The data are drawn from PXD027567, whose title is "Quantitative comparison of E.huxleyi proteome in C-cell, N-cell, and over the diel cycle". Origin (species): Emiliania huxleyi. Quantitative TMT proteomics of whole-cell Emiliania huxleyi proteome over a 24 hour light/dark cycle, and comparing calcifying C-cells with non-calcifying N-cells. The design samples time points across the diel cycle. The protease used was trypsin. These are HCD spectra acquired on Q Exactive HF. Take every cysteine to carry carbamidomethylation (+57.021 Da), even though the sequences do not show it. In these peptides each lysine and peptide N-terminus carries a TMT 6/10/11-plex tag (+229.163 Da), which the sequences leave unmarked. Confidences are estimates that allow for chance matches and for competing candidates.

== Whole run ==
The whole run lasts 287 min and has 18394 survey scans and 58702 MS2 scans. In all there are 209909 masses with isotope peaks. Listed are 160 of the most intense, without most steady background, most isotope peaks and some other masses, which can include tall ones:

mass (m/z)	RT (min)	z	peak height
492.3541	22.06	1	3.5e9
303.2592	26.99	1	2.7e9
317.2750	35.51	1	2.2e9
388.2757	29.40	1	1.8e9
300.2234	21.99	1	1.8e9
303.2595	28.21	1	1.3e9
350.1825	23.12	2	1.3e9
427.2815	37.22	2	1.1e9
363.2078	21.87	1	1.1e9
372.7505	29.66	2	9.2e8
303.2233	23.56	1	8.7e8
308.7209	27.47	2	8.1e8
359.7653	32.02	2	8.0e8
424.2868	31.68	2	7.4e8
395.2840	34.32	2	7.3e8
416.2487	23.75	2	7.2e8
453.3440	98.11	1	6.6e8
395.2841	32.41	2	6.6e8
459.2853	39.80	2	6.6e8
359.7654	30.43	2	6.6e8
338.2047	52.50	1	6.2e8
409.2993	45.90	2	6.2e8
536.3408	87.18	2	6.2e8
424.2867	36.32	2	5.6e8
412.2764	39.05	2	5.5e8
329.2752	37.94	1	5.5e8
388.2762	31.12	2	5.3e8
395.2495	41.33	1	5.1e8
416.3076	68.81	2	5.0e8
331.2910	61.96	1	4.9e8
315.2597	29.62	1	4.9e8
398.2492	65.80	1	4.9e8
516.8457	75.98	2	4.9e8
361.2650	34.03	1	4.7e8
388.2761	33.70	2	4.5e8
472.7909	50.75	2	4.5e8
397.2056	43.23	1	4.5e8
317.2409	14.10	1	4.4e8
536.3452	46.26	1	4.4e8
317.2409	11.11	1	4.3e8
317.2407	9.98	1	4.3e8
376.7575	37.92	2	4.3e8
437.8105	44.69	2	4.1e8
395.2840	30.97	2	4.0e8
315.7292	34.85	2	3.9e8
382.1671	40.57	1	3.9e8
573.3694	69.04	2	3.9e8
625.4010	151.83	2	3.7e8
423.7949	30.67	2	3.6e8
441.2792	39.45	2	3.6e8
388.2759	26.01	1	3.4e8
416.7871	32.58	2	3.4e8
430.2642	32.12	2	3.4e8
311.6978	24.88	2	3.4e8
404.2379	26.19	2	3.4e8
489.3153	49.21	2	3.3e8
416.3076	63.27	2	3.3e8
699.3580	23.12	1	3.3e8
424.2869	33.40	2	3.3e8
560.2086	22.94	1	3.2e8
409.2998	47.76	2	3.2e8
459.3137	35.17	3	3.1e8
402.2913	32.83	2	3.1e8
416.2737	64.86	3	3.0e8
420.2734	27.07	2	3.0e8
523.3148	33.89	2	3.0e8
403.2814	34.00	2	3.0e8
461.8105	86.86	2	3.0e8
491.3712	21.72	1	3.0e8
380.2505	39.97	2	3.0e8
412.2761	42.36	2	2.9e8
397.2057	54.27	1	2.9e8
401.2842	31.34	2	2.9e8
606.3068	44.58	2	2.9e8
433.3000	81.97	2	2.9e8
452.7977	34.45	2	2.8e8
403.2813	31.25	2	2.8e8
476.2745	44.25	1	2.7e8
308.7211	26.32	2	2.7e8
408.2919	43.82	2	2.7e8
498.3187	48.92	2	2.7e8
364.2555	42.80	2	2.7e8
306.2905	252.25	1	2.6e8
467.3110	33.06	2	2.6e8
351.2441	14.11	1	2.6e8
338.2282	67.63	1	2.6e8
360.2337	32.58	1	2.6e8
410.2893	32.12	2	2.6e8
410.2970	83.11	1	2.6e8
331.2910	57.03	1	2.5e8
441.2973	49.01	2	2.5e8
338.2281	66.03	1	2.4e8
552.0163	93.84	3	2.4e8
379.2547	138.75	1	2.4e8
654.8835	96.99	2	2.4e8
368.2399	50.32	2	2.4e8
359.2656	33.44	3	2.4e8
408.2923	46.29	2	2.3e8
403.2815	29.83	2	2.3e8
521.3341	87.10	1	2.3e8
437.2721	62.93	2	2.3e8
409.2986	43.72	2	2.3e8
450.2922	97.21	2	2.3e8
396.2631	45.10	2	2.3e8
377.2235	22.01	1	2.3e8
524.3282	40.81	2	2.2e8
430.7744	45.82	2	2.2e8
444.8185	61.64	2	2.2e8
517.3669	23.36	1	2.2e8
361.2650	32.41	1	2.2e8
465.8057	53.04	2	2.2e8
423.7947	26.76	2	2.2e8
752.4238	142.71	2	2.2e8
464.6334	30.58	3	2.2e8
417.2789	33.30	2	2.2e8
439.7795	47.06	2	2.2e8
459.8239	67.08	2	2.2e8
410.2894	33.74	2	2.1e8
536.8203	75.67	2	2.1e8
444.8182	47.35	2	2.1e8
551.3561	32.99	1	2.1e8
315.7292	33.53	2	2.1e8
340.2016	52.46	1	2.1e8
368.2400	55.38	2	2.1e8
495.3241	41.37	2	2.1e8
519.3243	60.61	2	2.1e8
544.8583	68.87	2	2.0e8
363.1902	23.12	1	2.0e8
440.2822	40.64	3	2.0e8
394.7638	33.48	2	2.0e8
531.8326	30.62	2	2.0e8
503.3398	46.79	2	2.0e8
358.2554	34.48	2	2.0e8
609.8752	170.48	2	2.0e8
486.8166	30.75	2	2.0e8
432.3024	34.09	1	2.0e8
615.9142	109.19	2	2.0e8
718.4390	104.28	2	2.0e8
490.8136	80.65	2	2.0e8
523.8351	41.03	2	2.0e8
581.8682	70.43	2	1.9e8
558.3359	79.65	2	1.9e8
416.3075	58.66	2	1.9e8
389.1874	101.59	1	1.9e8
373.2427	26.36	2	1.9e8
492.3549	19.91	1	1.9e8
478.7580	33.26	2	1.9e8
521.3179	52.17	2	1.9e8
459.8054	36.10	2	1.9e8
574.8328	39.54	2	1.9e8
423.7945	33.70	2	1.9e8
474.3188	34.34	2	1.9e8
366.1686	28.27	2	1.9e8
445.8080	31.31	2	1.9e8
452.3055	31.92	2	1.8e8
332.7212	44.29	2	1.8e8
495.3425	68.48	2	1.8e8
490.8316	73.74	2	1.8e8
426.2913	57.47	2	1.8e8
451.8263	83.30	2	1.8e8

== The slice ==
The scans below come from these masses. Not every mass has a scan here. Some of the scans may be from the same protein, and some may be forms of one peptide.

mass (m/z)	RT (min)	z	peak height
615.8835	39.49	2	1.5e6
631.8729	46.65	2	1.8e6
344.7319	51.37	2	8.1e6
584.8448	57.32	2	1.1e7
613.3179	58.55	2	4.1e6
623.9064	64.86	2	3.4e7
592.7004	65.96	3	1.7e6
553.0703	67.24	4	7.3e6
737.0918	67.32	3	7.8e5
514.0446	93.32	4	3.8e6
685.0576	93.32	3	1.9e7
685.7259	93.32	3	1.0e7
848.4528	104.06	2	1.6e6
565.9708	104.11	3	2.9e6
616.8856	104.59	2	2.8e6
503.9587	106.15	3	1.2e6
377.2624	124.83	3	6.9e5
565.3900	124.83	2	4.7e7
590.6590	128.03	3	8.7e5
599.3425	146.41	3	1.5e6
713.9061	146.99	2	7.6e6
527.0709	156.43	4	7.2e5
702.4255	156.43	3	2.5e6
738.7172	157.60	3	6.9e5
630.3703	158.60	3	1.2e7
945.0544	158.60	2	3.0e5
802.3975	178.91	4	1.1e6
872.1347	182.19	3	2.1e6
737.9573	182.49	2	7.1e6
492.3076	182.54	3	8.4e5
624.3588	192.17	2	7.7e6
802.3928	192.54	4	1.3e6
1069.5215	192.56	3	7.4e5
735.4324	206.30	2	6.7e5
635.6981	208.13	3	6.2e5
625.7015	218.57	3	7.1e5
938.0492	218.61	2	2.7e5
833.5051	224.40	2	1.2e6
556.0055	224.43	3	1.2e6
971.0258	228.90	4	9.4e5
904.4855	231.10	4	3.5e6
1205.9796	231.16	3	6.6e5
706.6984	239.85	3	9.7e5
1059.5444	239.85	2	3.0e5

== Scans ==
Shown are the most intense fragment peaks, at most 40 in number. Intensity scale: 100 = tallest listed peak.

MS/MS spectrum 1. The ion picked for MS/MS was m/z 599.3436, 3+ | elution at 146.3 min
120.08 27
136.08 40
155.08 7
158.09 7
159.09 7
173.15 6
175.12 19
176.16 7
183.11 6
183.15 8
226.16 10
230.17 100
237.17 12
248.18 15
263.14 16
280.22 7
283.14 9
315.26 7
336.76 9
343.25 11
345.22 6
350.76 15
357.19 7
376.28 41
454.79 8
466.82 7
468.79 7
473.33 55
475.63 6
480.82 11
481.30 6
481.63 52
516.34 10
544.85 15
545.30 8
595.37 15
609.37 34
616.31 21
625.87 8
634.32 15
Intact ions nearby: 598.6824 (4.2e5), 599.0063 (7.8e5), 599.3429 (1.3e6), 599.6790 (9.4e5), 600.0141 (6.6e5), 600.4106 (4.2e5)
Possible sequences: {"TESSPPIYFAPK selected as M+1": 0.35}
Explained peaks: 376.28 [y1+ +K] | 473.33 [y2+ +P] | 237.17 [y2++] | 634.32 [b4+] | 616.31 [b4-H2O+] | 120.08 [F immonium] | 136.08 [Y immonium] | 230.17 [cleaved tag]

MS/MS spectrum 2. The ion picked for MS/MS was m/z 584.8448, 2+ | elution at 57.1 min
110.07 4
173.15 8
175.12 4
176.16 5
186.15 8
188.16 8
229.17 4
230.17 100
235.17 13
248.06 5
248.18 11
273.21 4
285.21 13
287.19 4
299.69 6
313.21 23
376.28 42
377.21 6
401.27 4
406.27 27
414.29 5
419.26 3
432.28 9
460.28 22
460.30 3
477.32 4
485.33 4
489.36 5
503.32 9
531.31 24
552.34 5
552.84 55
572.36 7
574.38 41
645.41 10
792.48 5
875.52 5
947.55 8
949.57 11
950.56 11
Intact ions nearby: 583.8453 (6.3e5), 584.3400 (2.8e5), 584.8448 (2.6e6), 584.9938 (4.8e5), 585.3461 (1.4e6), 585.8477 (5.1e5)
Possible sequences: unidentified

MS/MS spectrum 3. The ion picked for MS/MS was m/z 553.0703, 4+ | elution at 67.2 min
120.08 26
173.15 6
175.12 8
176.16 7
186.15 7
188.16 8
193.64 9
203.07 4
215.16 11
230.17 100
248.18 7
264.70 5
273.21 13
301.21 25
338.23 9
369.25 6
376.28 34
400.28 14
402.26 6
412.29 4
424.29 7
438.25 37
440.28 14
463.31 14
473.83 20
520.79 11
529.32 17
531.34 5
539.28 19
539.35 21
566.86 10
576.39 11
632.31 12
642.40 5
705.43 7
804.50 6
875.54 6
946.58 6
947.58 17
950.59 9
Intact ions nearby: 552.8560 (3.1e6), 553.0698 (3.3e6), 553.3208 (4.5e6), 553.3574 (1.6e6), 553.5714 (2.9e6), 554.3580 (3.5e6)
Possible sequences: {"RAVFGDSDADVNKK": 0.99}
Explained peaks: 376.28 [y1+ +K] | 424.29 [y3++ +NK] | 473.83 [y4++ +V] | 531.34 [y5++ +D] | 566.86 [y6++ +A] | 193.64 [b1++ +R] | 438.25 [b6++] | 539.28 [b8++ +SD] | 632.31 [b10++ +AD] | 440.28 [b2-NH3+] | 539.35 [b3-NH3+] | 120.08 [F immonium] | 230.17 [cleaved tag]

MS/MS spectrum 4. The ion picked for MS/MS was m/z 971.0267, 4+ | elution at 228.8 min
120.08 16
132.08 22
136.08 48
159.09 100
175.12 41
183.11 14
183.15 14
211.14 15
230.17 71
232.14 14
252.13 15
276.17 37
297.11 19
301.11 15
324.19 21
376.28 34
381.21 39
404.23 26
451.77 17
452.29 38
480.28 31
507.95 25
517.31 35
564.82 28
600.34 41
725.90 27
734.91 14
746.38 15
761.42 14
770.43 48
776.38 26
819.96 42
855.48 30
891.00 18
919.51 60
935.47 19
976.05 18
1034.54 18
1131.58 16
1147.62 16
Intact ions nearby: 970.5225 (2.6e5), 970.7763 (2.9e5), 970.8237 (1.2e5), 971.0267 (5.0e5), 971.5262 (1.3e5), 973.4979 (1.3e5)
Possible sequences: {"EGEKPEAPATAVAAGLWVGNELVGSGLANDLQTR selected as M+2": 0.90}
Explained peaks: 175.12 [y1+ +R] | 276.17 [y2+ +T] | 404.23 [y3+ +Q] | 517.31 [y4+ +L] | 746.38 [y6+ +ND] | 1131.58 [y11+] | 451.77 [b4++] | 564.82 [b6++ +PE] | 600.34 [b7++ +A] | 734.91 [b10++ +PAT] | 770.43 [b11++ +A] | 819.96 [b12++ +V] | 855.48 [b13++ +A] | 891.00 [b14++ +A] | 919.51 [b15++ +G] | 976.05 [b16++ +L] | 725.90 [b10-H2O++] | 761.42 [b11-H2O++] | 301.11 [internal GNE] | 159.09 [W immonium] | 230.17 [cleaved tag]

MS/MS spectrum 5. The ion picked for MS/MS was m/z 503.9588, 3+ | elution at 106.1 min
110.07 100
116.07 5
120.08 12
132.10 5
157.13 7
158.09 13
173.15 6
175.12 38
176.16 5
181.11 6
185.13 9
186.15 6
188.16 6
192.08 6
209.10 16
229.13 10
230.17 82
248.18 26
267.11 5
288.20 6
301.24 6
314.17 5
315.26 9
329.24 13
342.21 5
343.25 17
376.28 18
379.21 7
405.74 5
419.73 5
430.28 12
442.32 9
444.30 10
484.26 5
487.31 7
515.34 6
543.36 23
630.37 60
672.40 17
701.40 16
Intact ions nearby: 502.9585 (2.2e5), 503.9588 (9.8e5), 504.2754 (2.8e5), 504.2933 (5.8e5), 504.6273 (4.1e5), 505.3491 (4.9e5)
Possible sequences: {"LTADAHELALAR": 0.99}
Explained peaks: 175.12 [y1+ +R] | 430.28 [y4+ +ALA] | 543.36 [y5+ +L] | 672.40 [y6+ +E] | 343.25 [b1+ +L] | 444.30 [b2+ +T] | 515.34 [b3+ +A] | 630.37 [b4+ +D] | 701.40 [b5+ +A] | 419.73 [b6++ +H] | 484.26 [b7++ +E] | 158.09 [y1-NH3+] | 229.13 [y2-NH3+] | 342.21 [y3-NH3+] | 315.26 [a1+] | 157.13 [internal LA-CO] | 181.11 [internal AH-CO] | 185.13 [internal LA] | 209.10 [internal AH] | 267.11 [internal HE] | 314.17 [internal ELA] | 110.07 [H immonium] | 230.17 [cleaved tag]

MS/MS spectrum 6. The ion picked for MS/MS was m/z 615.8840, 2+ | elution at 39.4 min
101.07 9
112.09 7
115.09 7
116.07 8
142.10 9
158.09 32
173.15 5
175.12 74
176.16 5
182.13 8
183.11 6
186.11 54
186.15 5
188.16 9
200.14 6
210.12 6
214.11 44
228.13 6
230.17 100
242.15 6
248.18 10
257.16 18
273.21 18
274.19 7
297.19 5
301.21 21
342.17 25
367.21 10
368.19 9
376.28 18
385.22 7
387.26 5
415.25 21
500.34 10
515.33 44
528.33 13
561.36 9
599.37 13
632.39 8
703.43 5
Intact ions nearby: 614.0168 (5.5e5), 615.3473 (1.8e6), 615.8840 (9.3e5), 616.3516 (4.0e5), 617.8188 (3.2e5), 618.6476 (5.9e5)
Possible sequences: {"ANLAAGQK": 0.99}
Explained peaks: 376.28 [y1+ +K] | 561.36 [y3+ +GQ] | 632.39 [y4+ +A] | 703.43 [y5+ +A] | 301.21 [b1+ +A] | 415.25 [b2+ +N] | 528.33 [b3+ +L] | 599.37 [b4+ +A] | 273.21 [a1+] | 387.26 [a2+] | 500.34 [a3+] | 101.07 [Q immonium] | 230.17 [cleaved tag]

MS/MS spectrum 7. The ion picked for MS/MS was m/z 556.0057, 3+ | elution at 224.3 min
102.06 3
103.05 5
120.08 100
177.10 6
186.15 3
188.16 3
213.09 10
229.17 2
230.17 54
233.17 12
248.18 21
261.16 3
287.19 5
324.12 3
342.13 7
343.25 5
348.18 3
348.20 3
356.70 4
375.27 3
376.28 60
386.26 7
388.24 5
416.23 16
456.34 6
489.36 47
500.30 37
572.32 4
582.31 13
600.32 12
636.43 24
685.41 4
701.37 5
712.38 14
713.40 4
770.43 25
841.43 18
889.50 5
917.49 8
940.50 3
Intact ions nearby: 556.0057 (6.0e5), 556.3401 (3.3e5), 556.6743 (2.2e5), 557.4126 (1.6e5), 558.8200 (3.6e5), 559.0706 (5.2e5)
Possible sequences: {"GEPSLGFLFLK": 0.99}
Explained peaks: 376.28 [y1+ +K] | 489.36 [y2+ +L] | 636.43 [y3+ +F] | 287.19 [b1+ +G] | 416.23 [b2+ +E] | 600.32 [b4+ +PS] | 713.40 [b5+ +L] | 770.43 [b6+ +G] | 917.49 [b7+ +F] | 582.31 [b4-H2O+] | 388.24 [a2+] | 572.32 [a4+] | 685.41 [a5+] | 889.50 [a7+] | 233.17 [internal FL-CO] | 261.16 [internal FL] | 102.06 [E immonium] | 120.08 [F immonium] | 230.17 [cleaved tag]

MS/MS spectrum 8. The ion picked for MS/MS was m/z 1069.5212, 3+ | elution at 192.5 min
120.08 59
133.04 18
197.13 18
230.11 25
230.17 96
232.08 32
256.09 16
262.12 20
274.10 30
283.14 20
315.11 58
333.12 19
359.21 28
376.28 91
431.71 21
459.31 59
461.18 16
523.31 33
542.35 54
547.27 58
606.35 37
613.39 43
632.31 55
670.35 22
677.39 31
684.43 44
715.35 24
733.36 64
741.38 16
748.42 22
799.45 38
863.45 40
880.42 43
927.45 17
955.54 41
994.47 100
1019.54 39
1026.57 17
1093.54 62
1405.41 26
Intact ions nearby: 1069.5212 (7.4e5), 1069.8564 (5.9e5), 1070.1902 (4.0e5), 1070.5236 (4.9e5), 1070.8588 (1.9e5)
Possible sequences: {"ESGETFNVCATQLSEGLAGVDAAM[Oxidation]M[Oxidation]K": 0.90}
Explained peaks: 376.28 [y1+ +K] | 523.31 [y2+ +M[Oxidation]] | 670.35 [y3+ +M[Oxidation]] | 741.38 [y4+ +A] | 927.45 [y6+ +DA] | 359.21 [b1+ +E] | 632.31 [b4+ +SGE] | 733.36 [b5+ +T] | 880.42 [b6+ +F] | 994.47 [b7+ +N] | 1093.54 [b8+ +V] | 459.31 [y2-CH4SO+] | 606.35 [y3-CH4SO+] | 677.39 [y4-CH4SO+] | 748.42 [y5-CH4SO+] | 863.45 [y6-CH4SO+] | 1019.54 [y8-CH4SO+] | 715.35 [b5-H2O+] | 256.09 [internal SGE-H2O] | 274.10 [internal SGE] | 315.11 [internal CAT-H2O] | 333.12 [internal CAT] | 461.18 [internal CATQ] | 120.08 [F immonium] | 133.04 [C(cam) immonium] | 230.17 [cleaved tag]

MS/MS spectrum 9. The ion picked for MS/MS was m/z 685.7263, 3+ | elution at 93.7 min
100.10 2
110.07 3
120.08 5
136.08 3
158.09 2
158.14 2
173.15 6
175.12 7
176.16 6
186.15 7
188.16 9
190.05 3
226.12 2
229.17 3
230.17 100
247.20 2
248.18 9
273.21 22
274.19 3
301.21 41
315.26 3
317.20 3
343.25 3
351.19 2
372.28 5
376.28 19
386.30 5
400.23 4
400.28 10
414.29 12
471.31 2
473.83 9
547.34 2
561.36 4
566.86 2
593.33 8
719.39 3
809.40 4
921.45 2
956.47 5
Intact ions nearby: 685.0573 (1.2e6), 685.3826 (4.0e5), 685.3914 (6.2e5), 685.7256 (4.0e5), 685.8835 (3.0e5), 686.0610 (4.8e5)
Possible sequences: {"AVFGDSDADVNKK selected as M+2": 0.99}
Explained peaks: 376.28 [y1+ +K] | 473.83 [y4++ +VNK] | 566.86 [y6++ +AD] | 301.21 [b1+ +A] | 400.28 [b2+ +V] | 547.34 [b3+ +F] | 719.39 [b5+ +GD] | 921.45 [b7+ +SD] | 273.21 [a1+] | 372.28 [a2+] | 120.08 [F immonium] | 230.17 [cleaved tag]

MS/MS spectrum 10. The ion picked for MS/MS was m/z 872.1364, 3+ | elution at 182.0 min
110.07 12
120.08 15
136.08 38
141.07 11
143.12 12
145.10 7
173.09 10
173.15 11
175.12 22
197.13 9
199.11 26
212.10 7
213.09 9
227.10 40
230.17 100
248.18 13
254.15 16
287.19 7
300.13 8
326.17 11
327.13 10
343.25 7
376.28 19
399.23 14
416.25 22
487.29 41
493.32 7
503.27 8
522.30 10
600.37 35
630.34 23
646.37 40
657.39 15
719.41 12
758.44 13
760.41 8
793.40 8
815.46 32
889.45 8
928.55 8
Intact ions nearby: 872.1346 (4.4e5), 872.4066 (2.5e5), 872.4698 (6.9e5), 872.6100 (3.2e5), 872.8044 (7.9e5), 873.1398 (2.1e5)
Possible sequences: {"WAIGTGLTATPEVAQETHAYIR": 0.99}
Explained peaks: 175.12 [y1+ +R] | 522.30 [y4+ +AYI] | 760.41 [y6+ +TH] | 889.45 [y7+ +E] | 793.40 [y14++] | 416.25 [b1+ +W] | 487.29 [b2+ +A] | 600.37 [b3+ +I] | 657.39 [b4+ +G] | 758.44 [b5+ +T] | 815.46 [b6+ +G] | 928.55 [b7+ +L] | 326.17 [internal PEV] | 110.07 [H immonium] | 136.08 [Y immonium] | 230.17 [cleaved tag]

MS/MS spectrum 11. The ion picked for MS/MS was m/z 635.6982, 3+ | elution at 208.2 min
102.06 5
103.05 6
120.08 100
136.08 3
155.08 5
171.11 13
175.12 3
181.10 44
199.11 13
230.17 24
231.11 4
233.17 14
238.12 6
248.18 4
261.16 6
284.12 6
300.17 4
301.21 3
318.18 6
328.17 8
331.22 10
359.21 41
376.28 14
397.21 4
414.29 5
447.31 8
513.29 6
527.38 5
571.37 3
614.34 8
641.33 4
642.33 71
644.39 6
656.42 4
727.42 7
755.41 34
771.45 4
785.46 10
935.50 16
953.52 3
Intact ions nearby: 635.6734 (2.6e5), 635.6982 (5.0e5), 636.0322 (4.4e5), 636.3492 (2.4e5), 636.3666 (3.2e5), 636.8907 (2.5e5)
Possible sequences: {"AIIEEVEALGGM[Oxidation]AK": 0.90}
Explained peaks: 376.28 [y1+ +K] | 447.31 [y2+ +A] | 301.21 [b1+ +A] | 414.29 [b2+ +I] | 527.38 [b3+ +I] | 656.42 [b4+ +E] | 785.46 [b5+ +E] | 644.39 [y5-CH4SO+] | 102.06 [E immonium] | 230.17 [cleaved tag]

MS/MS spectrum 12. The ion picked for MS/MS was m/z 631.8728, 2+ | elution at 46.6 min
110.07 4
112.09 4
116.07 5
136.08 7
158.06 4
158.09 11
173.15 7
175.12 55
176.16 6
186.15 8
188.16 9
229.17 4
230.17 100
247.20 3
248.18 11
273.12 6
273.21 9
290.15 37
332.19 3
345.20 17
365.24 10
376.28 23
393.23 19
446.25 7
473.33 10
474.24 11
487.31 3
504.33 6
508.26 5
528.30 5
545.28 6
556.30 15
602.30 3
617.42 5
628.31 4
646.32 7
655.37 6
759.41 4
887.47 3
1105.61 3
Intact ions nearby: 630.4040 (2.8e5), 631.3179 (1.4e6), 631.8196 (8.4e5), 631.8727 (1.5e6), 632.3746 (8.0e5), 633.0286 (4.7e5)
Possible sequences: {"DEATLQK": 0.99}
Explained peaks: 376.28 [y1+ +K] | 504.33 [y2+ +Q] | 617.42 [y3+ +L] | 345.20 [b1+ +D] | 474.24 [b2+ +E] | 545.28 [b3+ +A] | 646.32 [b4+ +T] | 759.41 [b5+ +L] | 887.47 [b6+ +Q] | 487.31 [y2-NH3+] | 628.31 [b4-H2O+] | 446.25 [a2+] | 230.17 [cleaved tag]

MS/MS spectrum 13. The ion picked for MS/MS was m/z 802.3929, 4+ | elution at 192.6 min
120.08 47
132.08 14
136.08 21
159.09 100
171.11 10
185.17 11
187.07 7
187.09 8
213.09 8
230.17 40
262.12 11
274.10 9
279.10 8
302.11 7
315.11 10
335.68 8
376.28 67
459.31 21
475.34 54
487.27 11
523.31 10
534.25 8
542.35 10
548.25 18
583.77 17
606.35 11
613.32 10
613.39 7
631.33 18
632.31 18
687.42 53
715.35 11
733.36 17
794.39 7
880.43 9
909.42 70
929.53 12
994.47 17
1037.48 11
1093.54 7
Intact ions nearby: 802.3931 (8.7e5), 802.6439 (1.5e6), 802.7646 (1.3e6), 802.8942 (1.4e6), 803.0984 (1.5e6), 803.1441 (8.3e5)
Same neutral mass as scan 8, at another charge and at about the same time. Recurring here: scan 8's b4+, b5+, b6+, b7+, b8+, y1+ and y2+.
Possible sequences: {"ESGETFNVCATQLSEGLAGVDAAM[Oxidation]M[Oxidation]K": 0.90}
Explained peaks: 376.28 [y1+ +K] | 523.31 [y2+ +M[Oxidation]] | 335.68 [y3++ +M[Oxidation]] | 632.31 [b4+] | 733.36 [b5+ +T] | 880.43 [b6+ +F] | 994.47 [b7+ +N] | 1093.54 [b8+ +V] | 459.31 [y2-CH4SO+] | 606.35 [y3-CH4SO+] | 715.35 [b5-H2O+] | 274.10 [internal SGE] | 120.08 [F immonium] | 230.17 [cleaved tag]

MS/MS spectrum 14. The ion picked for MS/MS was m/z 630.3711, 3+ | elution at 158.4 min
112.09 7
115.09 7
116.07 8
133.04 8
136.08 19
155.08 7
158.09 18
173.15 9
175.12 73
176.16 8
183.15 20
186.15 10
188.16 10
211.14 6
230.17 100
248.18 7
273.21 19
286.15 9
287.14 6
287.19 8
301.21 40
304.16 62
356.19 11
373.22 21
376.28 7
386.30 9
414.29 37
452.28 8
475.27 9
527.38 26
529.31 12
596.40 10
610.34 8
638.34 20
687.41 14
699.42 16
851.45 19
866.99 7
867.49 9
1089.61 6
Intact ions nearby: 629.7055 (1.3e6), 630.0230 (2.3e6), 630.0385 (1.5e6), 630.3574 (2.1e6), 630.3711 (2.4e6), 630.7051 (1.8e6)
Possible sequences: {"AILCIGELKEER": 0.99}
Explained peaks: 175.12 [y1+ +R] | 304.16 [y2+ +E] | 452.28 [y5++ +LKE] | 1089.61 [y7+ +GE] | 301.21 [b1+ +A] | 414.29 [b2+ +I] | 527.38 [b3+ +L] | 687.41 [b4+ +C] | 158.09 [y1-NH3+] | 286.15 [y2-H2O+] | 287.14 [y2-NH3+] | 273.21 [a1+] | 386.30 [a2+] | 112.09 [R-NH3 immonium] | 133.04 [C(cam) immonium] | 230.17 [cleaved tag]
Further peaks fit a co-eluting peptide: GSTYVGGPLQGLGVPTR, charge 3, m/z 630.02; its peaks: 373.22 [y3+] | 475.27 [b3+] | 529.31 [y5+] | 638.34 [b4+] | 699.42 [y7+] | 851.45 [b7+]

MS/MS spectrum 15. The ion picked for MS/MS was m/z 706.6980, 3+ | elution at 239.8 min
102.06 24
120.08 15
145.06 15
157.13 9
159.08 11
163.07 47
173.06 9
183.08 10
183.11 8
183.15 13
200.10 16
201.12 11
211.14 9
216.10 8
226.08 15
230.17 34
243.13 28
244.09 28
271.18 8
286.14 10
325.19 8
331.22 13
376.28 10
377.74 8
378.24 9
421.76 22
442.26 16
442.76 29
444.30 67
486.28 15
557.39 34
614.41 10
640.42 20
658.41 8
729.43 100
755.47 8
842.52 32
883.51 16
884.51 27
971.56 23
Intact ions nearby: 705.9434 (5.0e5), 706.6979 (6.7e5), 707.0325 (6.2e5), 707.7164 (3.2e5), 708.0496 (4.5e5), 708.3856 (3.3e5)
Possible sequences: {"TIIGDLEAALSEGDAQAASG": 0.90}
Explained peaks: 163.07 [y2+ +SG] | 331.22 [b1+ +T] | 444.30 [b2+ +I] | 557.39 [b3+ +I] | 614.41 [b4+ +G] | 729.43 [b5+ +D] | 842.52 [b6+ +L] | 971.56 [b7+ +E] | 145.06 [y2-H2O+] | 216.10 [y3-H2O+] | 159.08 [internal AS] | 173.06 [internal GD] | 183.11 [internal LS-H2O] | 200.10 [internal AQ] | 201.12 [internal LS] | 243.13 [internal LE] | 244.09 [internal GDA] | 286.14 [internal IGD] | 102.06 [E immonium] | 230.17 [cleaved tag]

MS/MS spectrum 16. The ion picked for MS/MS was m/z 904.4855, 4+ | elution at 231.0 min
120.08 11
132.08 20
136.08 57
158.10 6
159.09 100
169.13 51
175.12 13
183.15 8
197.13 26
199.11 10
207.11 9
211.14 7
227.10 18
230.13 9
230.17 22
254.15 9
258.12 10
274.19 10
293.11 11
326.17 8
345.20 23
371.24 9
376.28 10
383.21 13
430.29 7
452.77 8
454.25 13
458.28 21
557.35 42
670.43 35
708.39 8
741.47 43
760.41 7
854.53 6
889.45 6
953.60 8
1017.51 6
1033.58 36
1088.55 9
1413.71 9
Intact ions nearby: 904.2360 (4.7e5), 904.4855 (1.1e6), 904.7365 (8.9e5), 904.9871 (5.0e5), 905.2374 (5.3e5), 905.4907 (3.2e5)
Possible sequences: {"DIVIAYEPVWAIGTGLTATPEVAQETHAYIR selected as M+1": 0.90}
Explained peaks: 175.12 [y1+ +R] | 760.41 [y6+] | 889.45 [y7+ +E] | 1017.51 [y8+ +Q] | 1088.55 [y9+ +A] | 1413.71 [y12+ +PEV] | 345.20 [b1+ +D] | 458.28 [b2+ +I] | 557.35 [b3+ +V] | 670.43 [b4+ +I] | 741.47 [b5+ +A] | 1033.58 [b7+ +YE] | 430.29 [a2+] | 169.13 [internal PV-CO] | 197.13 [internal PV] | 199.11 [internal TP] | 227.10 [internal EP] | 230.13 [internal WA-CO] | 258.12 [internal WA] | 293.11 [internal YE] | 326.17 [internal EPV] | 383.21 [internal PVW] | 454.25 [internal PVWA] | 136.08 [Y immonium] | 159.09 [W immonium] | 230.17 [cleaved tag]

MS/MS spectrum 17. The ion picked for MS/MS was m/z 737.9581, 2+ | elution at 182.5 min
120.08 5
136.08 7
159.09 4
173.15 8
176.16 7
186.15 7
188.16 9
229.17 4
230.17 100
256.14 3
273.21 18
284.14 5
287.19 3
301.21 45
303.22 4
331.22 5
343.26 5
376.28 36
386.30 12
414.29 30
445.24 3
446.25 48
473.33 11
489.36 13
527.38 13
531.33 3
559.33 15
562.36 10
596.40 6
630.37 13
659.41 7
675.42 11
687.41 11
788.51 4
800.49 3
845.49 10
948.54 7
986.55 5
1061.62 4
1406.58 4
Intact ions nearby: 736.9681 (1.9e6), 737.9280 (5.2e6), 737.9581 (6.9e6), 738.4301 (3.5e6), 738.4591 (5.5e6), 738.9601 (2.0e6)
Relative to scan 14, the neutral mass is about 414.19 Da lighter. Shared peaks include scan 14's b1+, b2+, b3+ and b4+. Shifted by that mass: scan 14's y7+ to 675.42 (y4+ here).
Possible sequences: {"AILCIGELK": 0.99}
Explained peaks: 376.28 [y1+ +K] | 489.36 [y2+ +L] | 675.42 [y4+ +GE] | 788.51 [y5+ +I] | 948.54 [y6+ +C] | 1061.62 [y7+ +L] | 301.21 [b1+ +A] | 414.29 [b2+ +I] | 527.38 [b3+ +L] | 687.41 [b4+ +C] | 800.49 [b5+ +I] | 986.55 [b7+ +GE] | 273.21 [a1+] | 386.30 [a2+] | 659.41 [a4+] | 230.17 [cleaved tag]

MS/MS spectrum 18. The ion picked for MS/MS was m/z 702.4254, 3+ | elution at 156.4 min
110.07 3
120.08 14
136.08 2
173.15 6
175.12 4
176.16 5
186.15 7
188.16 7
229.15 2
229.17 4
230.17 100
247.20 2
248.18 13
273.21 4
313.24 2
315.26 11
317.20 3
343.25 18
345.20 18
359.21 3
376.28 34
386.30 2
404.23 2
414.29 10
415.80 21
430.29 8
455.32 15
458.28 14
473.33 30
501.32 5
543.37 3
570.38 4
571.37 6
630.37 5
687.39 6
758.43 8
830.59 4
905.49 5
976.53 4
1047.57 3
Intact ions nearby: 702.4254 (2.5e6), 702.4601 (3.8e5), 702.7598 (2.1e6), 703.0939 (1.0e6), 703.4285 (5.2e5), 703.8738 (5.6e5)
Possible sequences: {"LASEGAFAALDKPK": 0.99}
Explained peaks: 376.28 [y1+ +K] | 473.33 [y2+ +P] | 830.59 [y3+ +K] | 415.80 [y3++] | 343.25 [b1+ +L] | 414.29 [b2+ +A] | 501.32 [b3+ +S] | 630.37 [b4+ +E] | 687.39 [b5+ +G] | 758.43 [b6+ +A] | 905.49 [b7+ +F] | 976.53 [b8+ +A] | 1047.57 [b9+ +A] | 455.32 [y2-H2O+] | 315.26 [a1+] | 386.30 [a2+] | 120.08 [F immonium] | 230.17 [cleaved tag]

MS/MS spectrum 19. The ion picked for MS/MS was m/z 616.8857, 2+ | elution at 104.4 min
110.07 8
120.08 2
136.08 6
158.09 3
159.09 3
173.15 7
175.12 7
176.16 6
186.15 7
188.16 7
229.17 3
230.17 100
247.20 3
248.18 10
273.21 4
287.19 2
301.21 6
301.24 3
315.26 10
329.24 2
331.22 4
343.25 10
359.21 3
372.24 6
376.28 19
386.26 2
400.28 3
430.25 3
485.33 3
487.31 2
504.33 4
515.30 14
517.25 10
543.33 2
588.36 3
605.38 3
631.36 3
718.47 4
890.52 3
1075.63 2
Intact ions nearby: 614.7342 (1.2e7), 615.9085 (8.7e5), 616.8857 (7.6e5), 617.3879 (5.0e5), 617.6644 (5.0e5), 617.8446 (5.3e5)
Possible sequences: {"LGDLTQK": 0.95}
Explained peaks: 376.28 [y1+ +K] | 504.33 [y2+ +Q] | 605.38 [y3+ +T] | 718.47 [y4+ +L] | 890.52 [y6+ +GD] | 343.25 [b1+ +L] | 400.28 [b2+ +G] | 515.30 [b3+ +D] | 588.36 [y3-NH3+] | 315.26 [a1+] | 487.31 [a3+] | 230.17 [cleaved tag]

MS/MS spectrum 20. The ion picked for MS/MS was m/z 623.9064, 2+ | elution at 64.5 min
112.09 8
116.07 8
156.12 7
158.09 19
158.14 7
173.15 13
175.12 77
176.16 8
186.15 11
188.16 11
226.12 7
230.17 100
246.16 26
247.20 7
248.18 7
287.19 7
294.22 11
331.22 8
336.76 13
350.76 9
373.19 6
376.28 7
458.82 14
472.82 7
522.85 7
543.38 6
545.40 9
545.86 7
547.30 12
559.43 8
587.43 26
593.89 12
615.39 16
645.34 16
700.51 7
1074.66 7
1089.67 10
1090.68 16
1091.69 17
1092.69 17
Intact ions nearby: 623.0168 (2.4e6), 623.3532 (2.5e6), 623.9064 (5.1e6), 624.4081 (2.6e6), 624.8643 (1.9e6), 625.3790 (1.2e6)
Possible sequences: unidentified

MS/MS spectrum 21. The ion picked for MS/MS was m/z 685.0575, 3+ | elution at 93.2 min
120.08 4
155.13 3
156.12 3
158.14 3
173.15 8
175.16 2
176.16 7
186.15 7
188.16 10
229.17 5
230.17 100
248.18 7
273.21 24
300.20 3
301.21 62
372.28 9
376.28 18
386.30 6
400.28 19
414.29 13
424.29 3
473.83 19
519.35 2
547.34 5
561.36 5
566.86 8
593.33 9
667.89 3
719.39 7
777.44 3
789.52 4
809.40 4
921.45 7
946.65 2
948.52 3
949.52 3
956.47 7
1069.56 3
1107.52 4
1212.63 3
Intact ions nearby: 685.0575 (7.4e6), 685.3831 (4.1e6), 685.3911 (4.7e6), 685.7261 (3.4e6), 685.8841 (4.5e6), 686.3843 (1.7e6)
Relative to scan 3, the neutral mass is about 156.10 Da lighter. The peaks in common include that scan's y1+, y3++, y4++ and y6++.
Possible sequences: {"AVFGDSDADVNKK": 0.99}
Explained peaks: 376.28 [y1+ +K] | 424.29 [y3++ +NK] | 946.65 [y4+ +V] | 473.83 [y4++] | 566.86 [y6++ +AD] | 667.89 [y8++ +SD] | 301.21 [b1+ +A] | 400.28 [b2+ +V] | 547.34 [b3+ +F] | 719.39 [b5+ +GD] | 921.45 [b7+ +SD] | 1107.52 [b9+ +AD] | 273.21 [a1+] | 372.28 [a2+] | 519.35 [a3+] | 120.08 [F immonium] | 230.17 [cleaved tag]

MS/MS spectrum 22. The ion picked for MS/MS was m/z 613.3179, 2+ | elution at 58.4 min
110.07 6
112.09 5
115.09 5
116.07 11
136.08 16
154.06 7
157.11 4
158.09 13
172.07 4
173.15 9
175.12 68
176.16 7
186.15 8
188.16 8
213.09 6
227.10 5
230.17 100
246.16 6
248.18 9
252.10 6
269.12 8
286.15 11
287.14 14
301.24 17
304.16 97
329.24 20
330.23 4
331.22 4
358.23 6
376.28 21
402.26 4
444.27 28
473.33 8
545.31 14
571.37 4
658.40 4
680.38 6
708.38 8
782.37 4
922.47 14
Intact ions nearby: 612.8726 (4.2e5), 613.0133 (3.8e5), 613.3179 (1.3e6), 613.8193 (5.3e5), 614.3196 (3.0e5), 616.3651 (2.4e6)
Possible sequences: {"VDTYVDER": 0.99}
Explained peaks: 175.12 [y1+ +R] | 304.16 [y2+ +E] | 782.37 [y6+] | 329.24 [b1+ +V] | 444.27 [b2+ +D] | 545.31 [b3+ +T] | 708.38 [b4+ +Y] | 922.47 [b6+ +VD] | 157.11 [y1-H2O+] | 158.09 [y1-NH3+] | 286.15 [y2-H2O+] | 287.14 [y2-NH3+] | 301.24 [a1+] | 680.38 [a4+] | 112.09 [R-NH3 immonium] | 136.08 [Y immonium] | 230.17 [cleaved tag]

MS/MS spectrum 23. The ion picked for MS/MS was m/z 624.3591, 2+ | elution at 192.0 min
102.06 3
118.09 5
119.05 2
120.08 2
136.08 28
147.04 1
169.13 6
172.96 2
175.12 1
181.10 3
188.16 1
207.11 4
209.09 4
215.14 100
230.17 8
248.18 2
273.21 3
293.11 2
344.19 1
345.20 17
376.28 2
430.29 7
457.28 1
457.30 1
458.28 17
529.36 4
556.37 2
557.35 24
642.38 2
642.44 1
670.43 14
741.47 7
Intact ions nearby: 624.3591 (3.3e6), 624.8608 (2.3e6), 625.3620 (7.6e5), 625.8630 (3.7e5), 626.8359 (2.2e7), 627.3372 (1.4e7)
Possible sequences: {"DIVIAYEPV": 0.99}
Explained peaks: 118.09 [y1+ +V] | 215.14 [y2+ +P] | 345.20 [b1+ +D] | 458.28 [b2+ +I] | 557.35 [b3+ +V] | 670.43 [b4+ +I] | 741.47 [b5+ +A] | 430.29 [a2+] | 529.36 [a3+] | 642.44 [a4+] | 293.11 [internal YE] | 102.06 [E immonium] | 136.08 [Y immonium] | 230.17 [cleaved tag]

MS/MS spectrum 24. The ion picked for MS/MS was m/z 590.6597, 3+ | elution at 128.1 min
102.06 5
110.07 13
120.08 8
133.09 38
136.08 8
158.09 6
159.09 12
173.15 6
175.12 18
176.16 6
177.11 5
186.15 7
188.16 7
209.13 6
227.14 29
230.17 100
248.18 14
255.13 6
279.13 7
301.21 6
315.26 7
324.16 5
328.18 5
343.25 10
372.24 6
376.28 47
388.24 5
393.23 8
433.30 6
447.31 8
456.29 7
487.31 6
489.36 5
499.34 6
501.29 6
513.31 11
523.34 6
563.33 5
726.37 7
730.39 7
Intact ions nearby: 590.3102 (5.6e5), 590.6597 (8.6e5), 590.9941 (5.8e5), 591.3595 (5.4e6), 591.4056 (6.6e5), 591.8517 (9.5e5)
Possible sequences: {"AAEATGVVGVDDIAPR": 0.90}
Explained peaks: 175.12 [y1+ +R] | 456.29 [y4+ +IAP] | 301.21 [b1+ +A] | 372.24 [b2+ +A] | 501.29 [b3+ +E] | 730.39 [b6+ +ATG] | 158.09 [y1-NH3+] | 102.06 [E immonium] | 230.17 [cleaved tag]

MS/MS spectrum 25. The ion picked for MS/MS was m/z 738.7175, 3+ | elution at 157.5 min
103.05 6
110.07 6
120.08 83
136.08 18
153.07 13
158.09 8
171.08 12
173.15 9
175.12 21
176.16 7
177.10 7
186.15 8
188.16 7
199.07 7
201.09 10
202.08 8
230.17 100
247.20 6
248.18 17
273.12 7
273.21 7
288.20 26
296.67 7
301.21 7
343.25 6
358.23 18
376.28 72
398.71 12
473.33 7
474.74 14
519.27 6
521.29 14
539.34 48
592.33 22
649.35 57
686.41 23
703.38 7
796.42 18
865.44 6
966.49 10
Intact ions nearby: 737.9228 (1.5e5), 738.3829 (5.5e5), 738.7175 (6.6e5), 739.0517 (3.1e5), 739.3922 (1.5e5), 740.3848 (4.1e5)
Possible sequences: {"QYAGFSTAAESNAFYK selected as M+1": 0.99}
Explained peaks: 376.28 [y1+ +K] | 539.34 [y2+ +Y] | 686.41 [y3+ +F] | 358.23 [b1+ +Q] | 521.29 [b2+ +Y] | 592.33 [b3+ +A] | 649.35 [b4+ +G] | 796.42 [b5+ +F] | 865.44 [b6-H2O+] | 966.49 [b7-H2O+] | 201.09 [internal AE] | 202.08 [internal SN] | 273.12 [internal SNA] | 120.08 [F immonium] | 136.08 [Y immonium] | 230.17 [cleaved tag]

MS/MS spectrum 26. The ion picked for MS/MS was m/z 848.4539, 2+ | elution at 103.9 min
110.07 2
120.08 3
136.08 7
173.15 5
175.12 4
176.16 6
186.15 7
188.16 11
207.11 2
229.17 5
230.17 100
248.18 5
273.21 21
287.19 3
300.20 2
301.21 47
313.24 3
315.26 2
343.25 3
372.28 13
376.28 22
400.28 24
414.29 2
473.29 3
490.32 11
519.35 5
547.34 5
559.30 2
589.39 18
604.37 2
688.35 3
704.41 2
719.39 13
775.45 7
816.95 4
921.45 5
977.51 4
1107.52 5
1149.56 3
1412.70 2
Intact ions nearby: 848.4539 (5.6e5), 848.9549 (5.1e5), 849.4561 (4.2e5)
Compared with scan 21, this peptide measures about 357.26 Da lighter. Shared peaks include scan 21's b1+, b2+, b3+, b5+, b7+, b9+ and y1+. Shifted by that mass: that scan's y4+ to 589.39 (y3+ here).
Possible sequences: {"AVFGDSDADVNK": 0.99}
Explained peaks: 376.28 [y1+ +K] | 490.32 [y2+ +N] | 589.39 [y3+ +V] | 704.41 [y4+ +D] | 775.45 [y5+ +A] | 977.51 [y7+ +SD] | 1149.56 [y9+ +GD] | 301.21 [b1+ +A] | 400.28 [b2+ +V] | 547.34 [b3+ +F] | 604.37 [b4+ +G] | 719.39 [b5+ +D] | 921.45 [b7+ +SD] | 1107.52 [b9+ +AD] | 473.29 [y2-NH3+] | 273.21 [a1+] | 372.28 [a2+] | 519.35 [a3+] | 120.08 [F immonium] | 230.17 [cleaved tag]

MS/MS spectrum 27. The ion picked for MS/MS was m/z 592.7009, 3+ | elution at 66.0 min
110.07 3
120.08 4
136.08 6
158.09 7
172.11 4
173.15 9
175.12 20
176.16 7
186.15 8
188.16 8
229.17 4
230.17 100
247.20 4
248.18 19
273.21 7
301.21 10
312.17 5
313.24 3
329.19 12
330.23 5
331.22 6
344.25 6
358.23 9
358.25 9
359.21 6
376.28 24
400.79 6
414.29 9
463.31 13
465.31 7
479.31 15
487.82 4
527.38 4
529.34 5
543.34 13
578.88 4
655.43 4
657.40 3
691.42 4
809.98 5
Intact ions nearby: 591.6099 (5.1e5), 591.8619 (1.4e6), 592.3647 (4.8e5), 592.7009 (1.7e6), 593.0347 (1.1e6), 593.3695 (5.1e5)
Possible sequences: {"QKLEQVESK": 0.99}
Explained peaks: 376.28 [y1+ +K] | 463.31 [y2+ +S] | 691.42 [y4+ +VE] | 358.23 [b1+ +Q] | 358.25 [b2++ +K] | 479.31 [b4++ +LE] | 543.34 [b5++ +Q] | 657.40 [b7++ +VE] | 330.23 [a1+] | 230.17 [cleaved tag]

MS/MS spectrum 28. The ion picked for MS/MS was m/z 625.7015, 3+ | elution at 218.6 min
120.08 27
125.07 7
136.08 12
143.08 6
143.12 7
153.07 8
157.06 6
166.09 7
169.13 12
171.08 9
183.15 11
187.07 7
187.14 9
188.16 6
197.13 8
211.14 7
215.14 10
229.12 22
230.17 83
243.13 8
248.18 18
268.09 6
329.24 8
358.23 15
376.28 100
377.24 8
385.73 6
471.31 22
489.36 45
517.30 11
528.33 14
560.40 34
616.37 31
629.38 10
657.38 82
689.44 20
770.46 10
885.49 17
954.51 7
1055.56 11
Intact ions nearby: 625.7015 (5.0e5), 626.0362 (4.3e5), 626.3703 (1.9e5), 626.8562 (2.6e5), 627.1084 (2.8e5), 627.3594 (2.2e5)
Possible sequences: {"GALGELDSTIEALK": 0.99}
Explained peaks: 376.28 [y1+ +K] | 489.36 [y2+ +L] | 560.40 [y3+ +A] | 689.44 [y4+ +E] | 358.23 [b2+ +GA] | 471.31 [b3+ +L] | 528.33 [b4+ +G] | 657.38 [b5+ +E] | 770.46 [b6+ +L] | 885.49 [b7+ +D] | 954.51 [b8-H2O+] | 1055.56 [b9-H2O+] | 629.38 [a5+] | 187.07 [internal GE] | 187.14 [internal TI-CO] | 197.13 [internal TI-H2O] | 215.14 [internal TI] | 229.12 [internal LD] | 243.13 [internal EL] | 230.17 [cleaved tag]

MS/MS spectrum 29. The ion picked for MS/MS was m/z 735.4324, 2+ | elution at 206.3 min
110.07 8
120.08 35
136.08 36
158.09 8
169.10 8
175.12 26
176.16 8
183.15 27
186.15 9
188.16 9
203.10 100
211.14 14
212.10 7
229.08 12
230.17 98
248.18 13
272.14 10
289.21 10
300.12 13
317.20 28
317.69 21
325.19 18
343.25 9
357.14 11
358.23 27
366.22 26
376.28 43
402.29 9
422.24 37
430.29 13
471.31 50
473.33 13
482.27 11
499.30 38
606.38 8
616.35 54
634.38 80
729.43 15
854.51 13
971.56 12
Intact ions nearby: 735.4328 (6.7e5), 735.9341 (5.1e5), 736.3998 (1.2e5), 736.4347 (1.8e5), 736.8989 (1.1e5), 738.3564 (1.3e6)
Possible sequences: {"SLADLLEPLNR": 0.99}
Explained peaks: 175.12 [y1+ +R] | 499.30 [y4+ +PLN] | 854.51 [y7+ +LLE] | 317.20 [b1+ +S] | 430.29 [b2+ +L] | 616.35 [b4+ +AD] | 729.43 [b5+ +L] | 971.56 [b7+ +LE] | 158.09 [y1-NH3+] | 272.14 [y2-NH3+] | 482.27 [y4-NH3+] | 289.21 [a1+] | 402.29 [a2+] | 473.33 [a3+] | 325.19 [internal PLN] | 230.17 [cleaved tag]

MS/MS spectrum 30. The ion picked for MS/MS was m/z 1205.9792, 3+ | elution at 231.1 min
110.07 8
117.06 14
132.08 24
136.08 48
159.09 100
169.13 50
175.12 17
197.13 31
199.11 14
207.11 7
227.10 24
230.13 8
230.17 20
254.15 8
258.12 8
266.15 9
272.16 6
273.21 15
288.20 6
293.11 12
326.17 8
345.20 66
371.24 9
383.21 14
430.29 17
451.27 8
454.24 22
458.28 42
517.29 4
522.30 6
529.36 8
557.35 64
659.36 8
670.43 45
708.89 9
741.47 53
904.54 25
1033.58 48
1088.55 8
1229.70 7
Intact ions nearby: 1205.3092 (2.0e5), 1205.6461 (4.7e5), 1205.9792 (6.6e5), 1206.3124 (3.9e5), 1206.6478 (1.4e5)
Possible sequences: {"DIVIAYEPVWAIGTGLTATPEVAQETHAYIR selected as M+2": 0.90}
Explained peaks: 175.12 [y1+ +R] | 288.20 [y2+ +I] | 451.27 [y3+ +Y] | 522.30 [y4+ +A] | 659.36 [y5+ +H] | 1088.55 [y9+] | 345.20 [b1+ +D] | 458.28 [b2+ +I] | 557.35 [b3+ +V] | 670.43 [b4+ +I] | 741.47 [b5+ +A] | 904.54 [b6+ +Y] | 1033.58 [b7+ +E] | 1229.70 [b9+ +PV] | 430.29 [a2+] | 529.36 [a3+] | 169.13 [internal PV-CO] | 197.13 [internal PV] | 199.11 [internal TP] | 227.10 [internal EP] | 230.13 [internal WA-CO] | 254.15 [internal IGT-H2O] | 258.12 [internal WA] | 272.16 [internal IGT] | 293.11 [internal YE] | 326.17 [internal EPV] | 383.21 [internal PVW] | 454.24 [internal PVWA] | 110.07 [H immonium] | 136.08 [Y immonium] | 159.09 [W immonium] | 230.17 [cleaved tag]

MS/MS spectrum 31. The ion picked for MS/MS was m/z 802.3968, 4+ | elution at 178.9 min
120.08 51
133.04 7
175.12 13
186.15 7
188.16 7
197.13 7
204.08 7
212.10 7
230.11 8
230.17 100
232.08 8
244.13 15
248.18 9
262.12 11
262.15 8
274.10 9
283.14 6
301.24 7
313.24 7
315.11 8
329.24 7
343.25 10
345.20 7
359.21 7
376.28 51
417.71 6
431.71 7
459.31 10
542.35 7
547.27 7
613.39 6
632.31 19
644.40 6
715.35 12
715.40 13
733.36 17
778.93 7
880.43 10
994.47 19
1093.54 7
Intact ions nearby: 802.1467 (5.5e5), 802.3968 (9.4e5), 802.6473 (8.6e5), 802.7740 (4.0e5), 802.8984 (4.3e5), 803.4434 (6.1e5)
Same precursor as scan 13, but 14 min earlier. Shared peaks include that scan's b4+, b5+, b6+, b7+, b8+ and y1+.
Possible sequences: {"ESGETFNVCATQLSEGLAGVDAAM[Oxidation]M[Oxidation]K": 0.90}
Explained peaks: 376.28 [y1+ +K] | 359.21 [b1+ +E] | 632.31 [b4+ +SGE] | 733.36 [b5+ +T] | 880.43 [b6+ +F] | 994.47 [b7+ +N] | 1093.54 [b8+ +V] | 459.31 [y2-CH4SO+] | 715.35 [b5-H2O+] | 274.10 [internal SGE] | 120.08 [F immonium] | 133.04 [C(cam) immonium] | 230.17 [cleaved tag]

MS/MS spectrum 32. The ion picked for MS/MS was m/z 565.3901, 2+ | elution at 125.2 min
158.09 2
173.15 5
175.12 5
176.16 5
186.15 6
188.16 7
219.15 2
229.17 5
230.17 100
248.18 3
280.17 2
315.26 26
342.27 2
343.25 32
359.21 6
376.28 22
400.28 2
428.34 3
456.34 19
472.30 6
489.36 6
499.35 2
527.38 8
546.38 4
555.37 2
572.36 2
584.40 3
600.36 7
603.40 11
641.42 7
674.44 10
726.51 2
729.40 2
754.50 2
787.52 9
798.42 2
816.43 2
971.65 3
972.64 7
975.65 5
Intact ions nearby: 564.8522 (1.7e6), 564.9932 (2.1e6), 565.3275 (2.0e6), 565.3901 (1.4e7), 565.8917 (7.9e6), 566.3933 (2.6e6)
Possible sequences: {"ILAGGLK": 0.90}
Explained peaks: 376.28 [y1+ +K] | 489.36 [y2+ +L] | 546.38 [y3+ +G] | 603.40 [y4+ +G] | 674.44 [y5+ +A] | 787.52 [y6+ +L] | 343.25 [b1+ +I] | 456.34 [b2+ +L] | 527.38 [b3+ +A] | 584.40 [b4+ +G] | 641.42 [b5+ +G] | 754.50 [b6+ +L] | 315.26 [a1+] | 428.34 [a2+] | 726.51 [a6+] | 230.17 [cleaved tag]

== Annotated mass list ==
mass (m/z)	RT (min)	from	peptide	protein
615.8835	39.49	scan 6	ANLAAGQK	B12-binding domain-containing protein (R1DZK0)
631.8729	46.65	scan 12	DEATLQK	B12-binding domain-containing protein (R1DZK0)
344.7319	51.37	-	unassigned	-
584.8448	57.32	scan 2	unassigned	-
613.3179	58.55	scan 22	VDTYVDER	W2 domain-containing protein (R1G675)
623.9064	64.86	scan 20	unassigned	-
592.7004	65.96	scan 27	QKLEQVESK	Pinin/SDK/MemA protein domain-containing protein (A0A7S3SVZ7)
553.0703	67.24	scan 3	RAVFGDSDADVNKK	TIM
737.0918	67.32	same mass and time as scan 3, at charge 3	RAVFGDSDADVNKK	TIM
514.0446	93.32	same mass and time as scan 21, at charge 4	AVFGDSDADVNKK	TIM
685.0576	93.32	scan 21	AVFGDSDADVNKK	TIM
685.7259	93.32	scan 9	AVFGDSDADVNKK selected as M+2	TIM
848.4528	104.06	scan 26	AVFGDSDADVNK	TIM
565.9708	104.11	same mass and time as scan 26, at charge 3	AVFGDSDADVNK	TIM
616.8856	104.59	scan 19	LGDLTQK	Pinin/SDK/MemA protein domain-containing protein (A0A7S3SVZ7)
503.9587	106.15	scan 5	LTADAHELALAR	Pinin/SDK/MemA protein domain-containing protein (A0A7S3SVZ7)
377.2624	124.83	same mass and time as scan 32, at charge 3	ILAGGLK	TIM
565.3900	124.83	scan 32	ILAGGLK	TIM
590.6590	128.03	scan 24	AAEATGVVGVDDIAPR	B12-binding domain-containing protein (R1DZK0)
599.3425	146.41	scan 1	TESSPPIYFAPK selected as M+1 (only a guess)	Pinin/SDK/MemA protein domain-containing protein (A0A7S3SVZ7), if the peptide is right
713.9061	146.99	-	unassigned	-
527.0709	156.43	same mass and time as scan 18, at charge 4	LASEGAFAALDKPK	W2 domain-containing protein (R1G675)
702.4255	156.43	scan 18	LASEGAFAALDKPK	W2 domain-containing protein (R1G675)
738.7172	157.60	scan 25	QYAGFSTAAESNAFYK selected as M+1	B12-binding domain-containing protein (R1DZK0)
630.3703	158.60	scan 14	AILCIGELKEER	TIM
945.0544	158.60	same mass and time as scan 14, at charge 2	AILCIGELKEER	TIM
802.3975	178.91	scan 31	ESGETFNVCATQLSEGLAGVDAAM[Oxidation]M[Oxidation]K	TIM
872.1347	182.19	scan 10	WAIGTGLTATPEVAQETHAYIR	TIM
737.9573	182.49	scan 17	AILCIGELK	TIM
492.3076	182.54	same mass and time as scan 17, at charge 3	AILCIGELK	TIM
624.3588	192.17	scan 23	DIVIAYEPV	TIM
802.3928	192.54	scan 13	ESGETFNVCATQLSEGLAGVDAAM[Oxidation]M[Oxidation]K	TIM
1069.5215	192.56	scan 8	ESGETFNVCATQLSEGLAGVDAAM[Oxidation]M[Oxidation]K	TIM
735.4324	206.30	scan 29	SLADLLEPLNR	1,3-beta-glucan synthase (R1BX15)
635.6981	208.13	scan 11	AIIEEVEALGGM[Oxidation]AK	B12-binding domain-containing protein (R1DZK0)
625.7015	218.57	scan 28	GALGELDSTIEALK	1,3-beta-glucan synthase (R1BX15)
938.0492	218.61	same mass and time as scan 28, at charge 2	GALGELDSTIEALK	1,3-beta-glucan synthase (R1BX15)
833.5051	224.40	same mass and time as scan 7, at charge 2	GEPSLGFLFLK	W2 domain-containing protein (R1G675)
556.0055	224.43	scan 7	GEPSLGFLFLK	W2 domain-containing protein (R1G675)
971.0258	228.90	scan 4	EGEKPEAPATAVAAGLWVGNELVGSGLANDLQTR selected as M+2	W2 domain-containing protein (R1G675)
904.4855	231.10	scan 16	DIVIAYEPVWAIGTGLTATPEVAQETHAYIR selected as M+1	TIM
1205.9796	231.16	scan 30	DIVIAYEPVWAIGTGLTATPEVAQETHAYIR selected as M+2	TIM
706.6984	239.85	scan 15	TIIGDLEAALSEGDAQAASG	B12-binding domain-containing protein (R1DZK0)
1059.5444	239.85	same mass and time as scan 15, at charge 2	TIIGDLEAALSEGDAQAASG	B12-binding domain-containing protein (R1DZK0)

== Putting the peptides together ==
- Scans 3, 8, 9, 10, 13, 14, 16, 17, 21, 23, 26, 30, 31 and 32: 10 peptides of Triosephosphate isomerase (TIM, R1CNI7). These scans cover residues 100-113 and 117-192 of its 253 residues.
- Scans 4, 7, 18 and 22: 4 peptides of W2 domain-containing protein (EMIHUDRAFT_199661, R1G675). These scans cover residues 49-59 and 242-297 of its 433 residues.
- Scans 5, 19 and 27: 3 peptides of Pinin/SDK/MemA protein domain-containing protein (EHUX00137_LOCUS27949, A0A7S3SVZ7). These scans cover residues 35-41, 187-195 and 239-250 of its 345 residues. Scan 1 may belong here too.
- Scans 6, 11, 12, 15, 24 and 25: 6 peptides of B12-binding domain-containing protein (EMIHUDRAFT_445439, R1DZK0). These scans cover residues 94-117, 275-290, 430-443, 515-521 and 723-742 of its 742 residues.
- Scans 28 and 29: 2 peptides of 1,3-beta-glucan synthase (EMIHUDRAFT_448185, R1BX15). These scans cover residues 569-579 and 842-855 of its 1712 residues.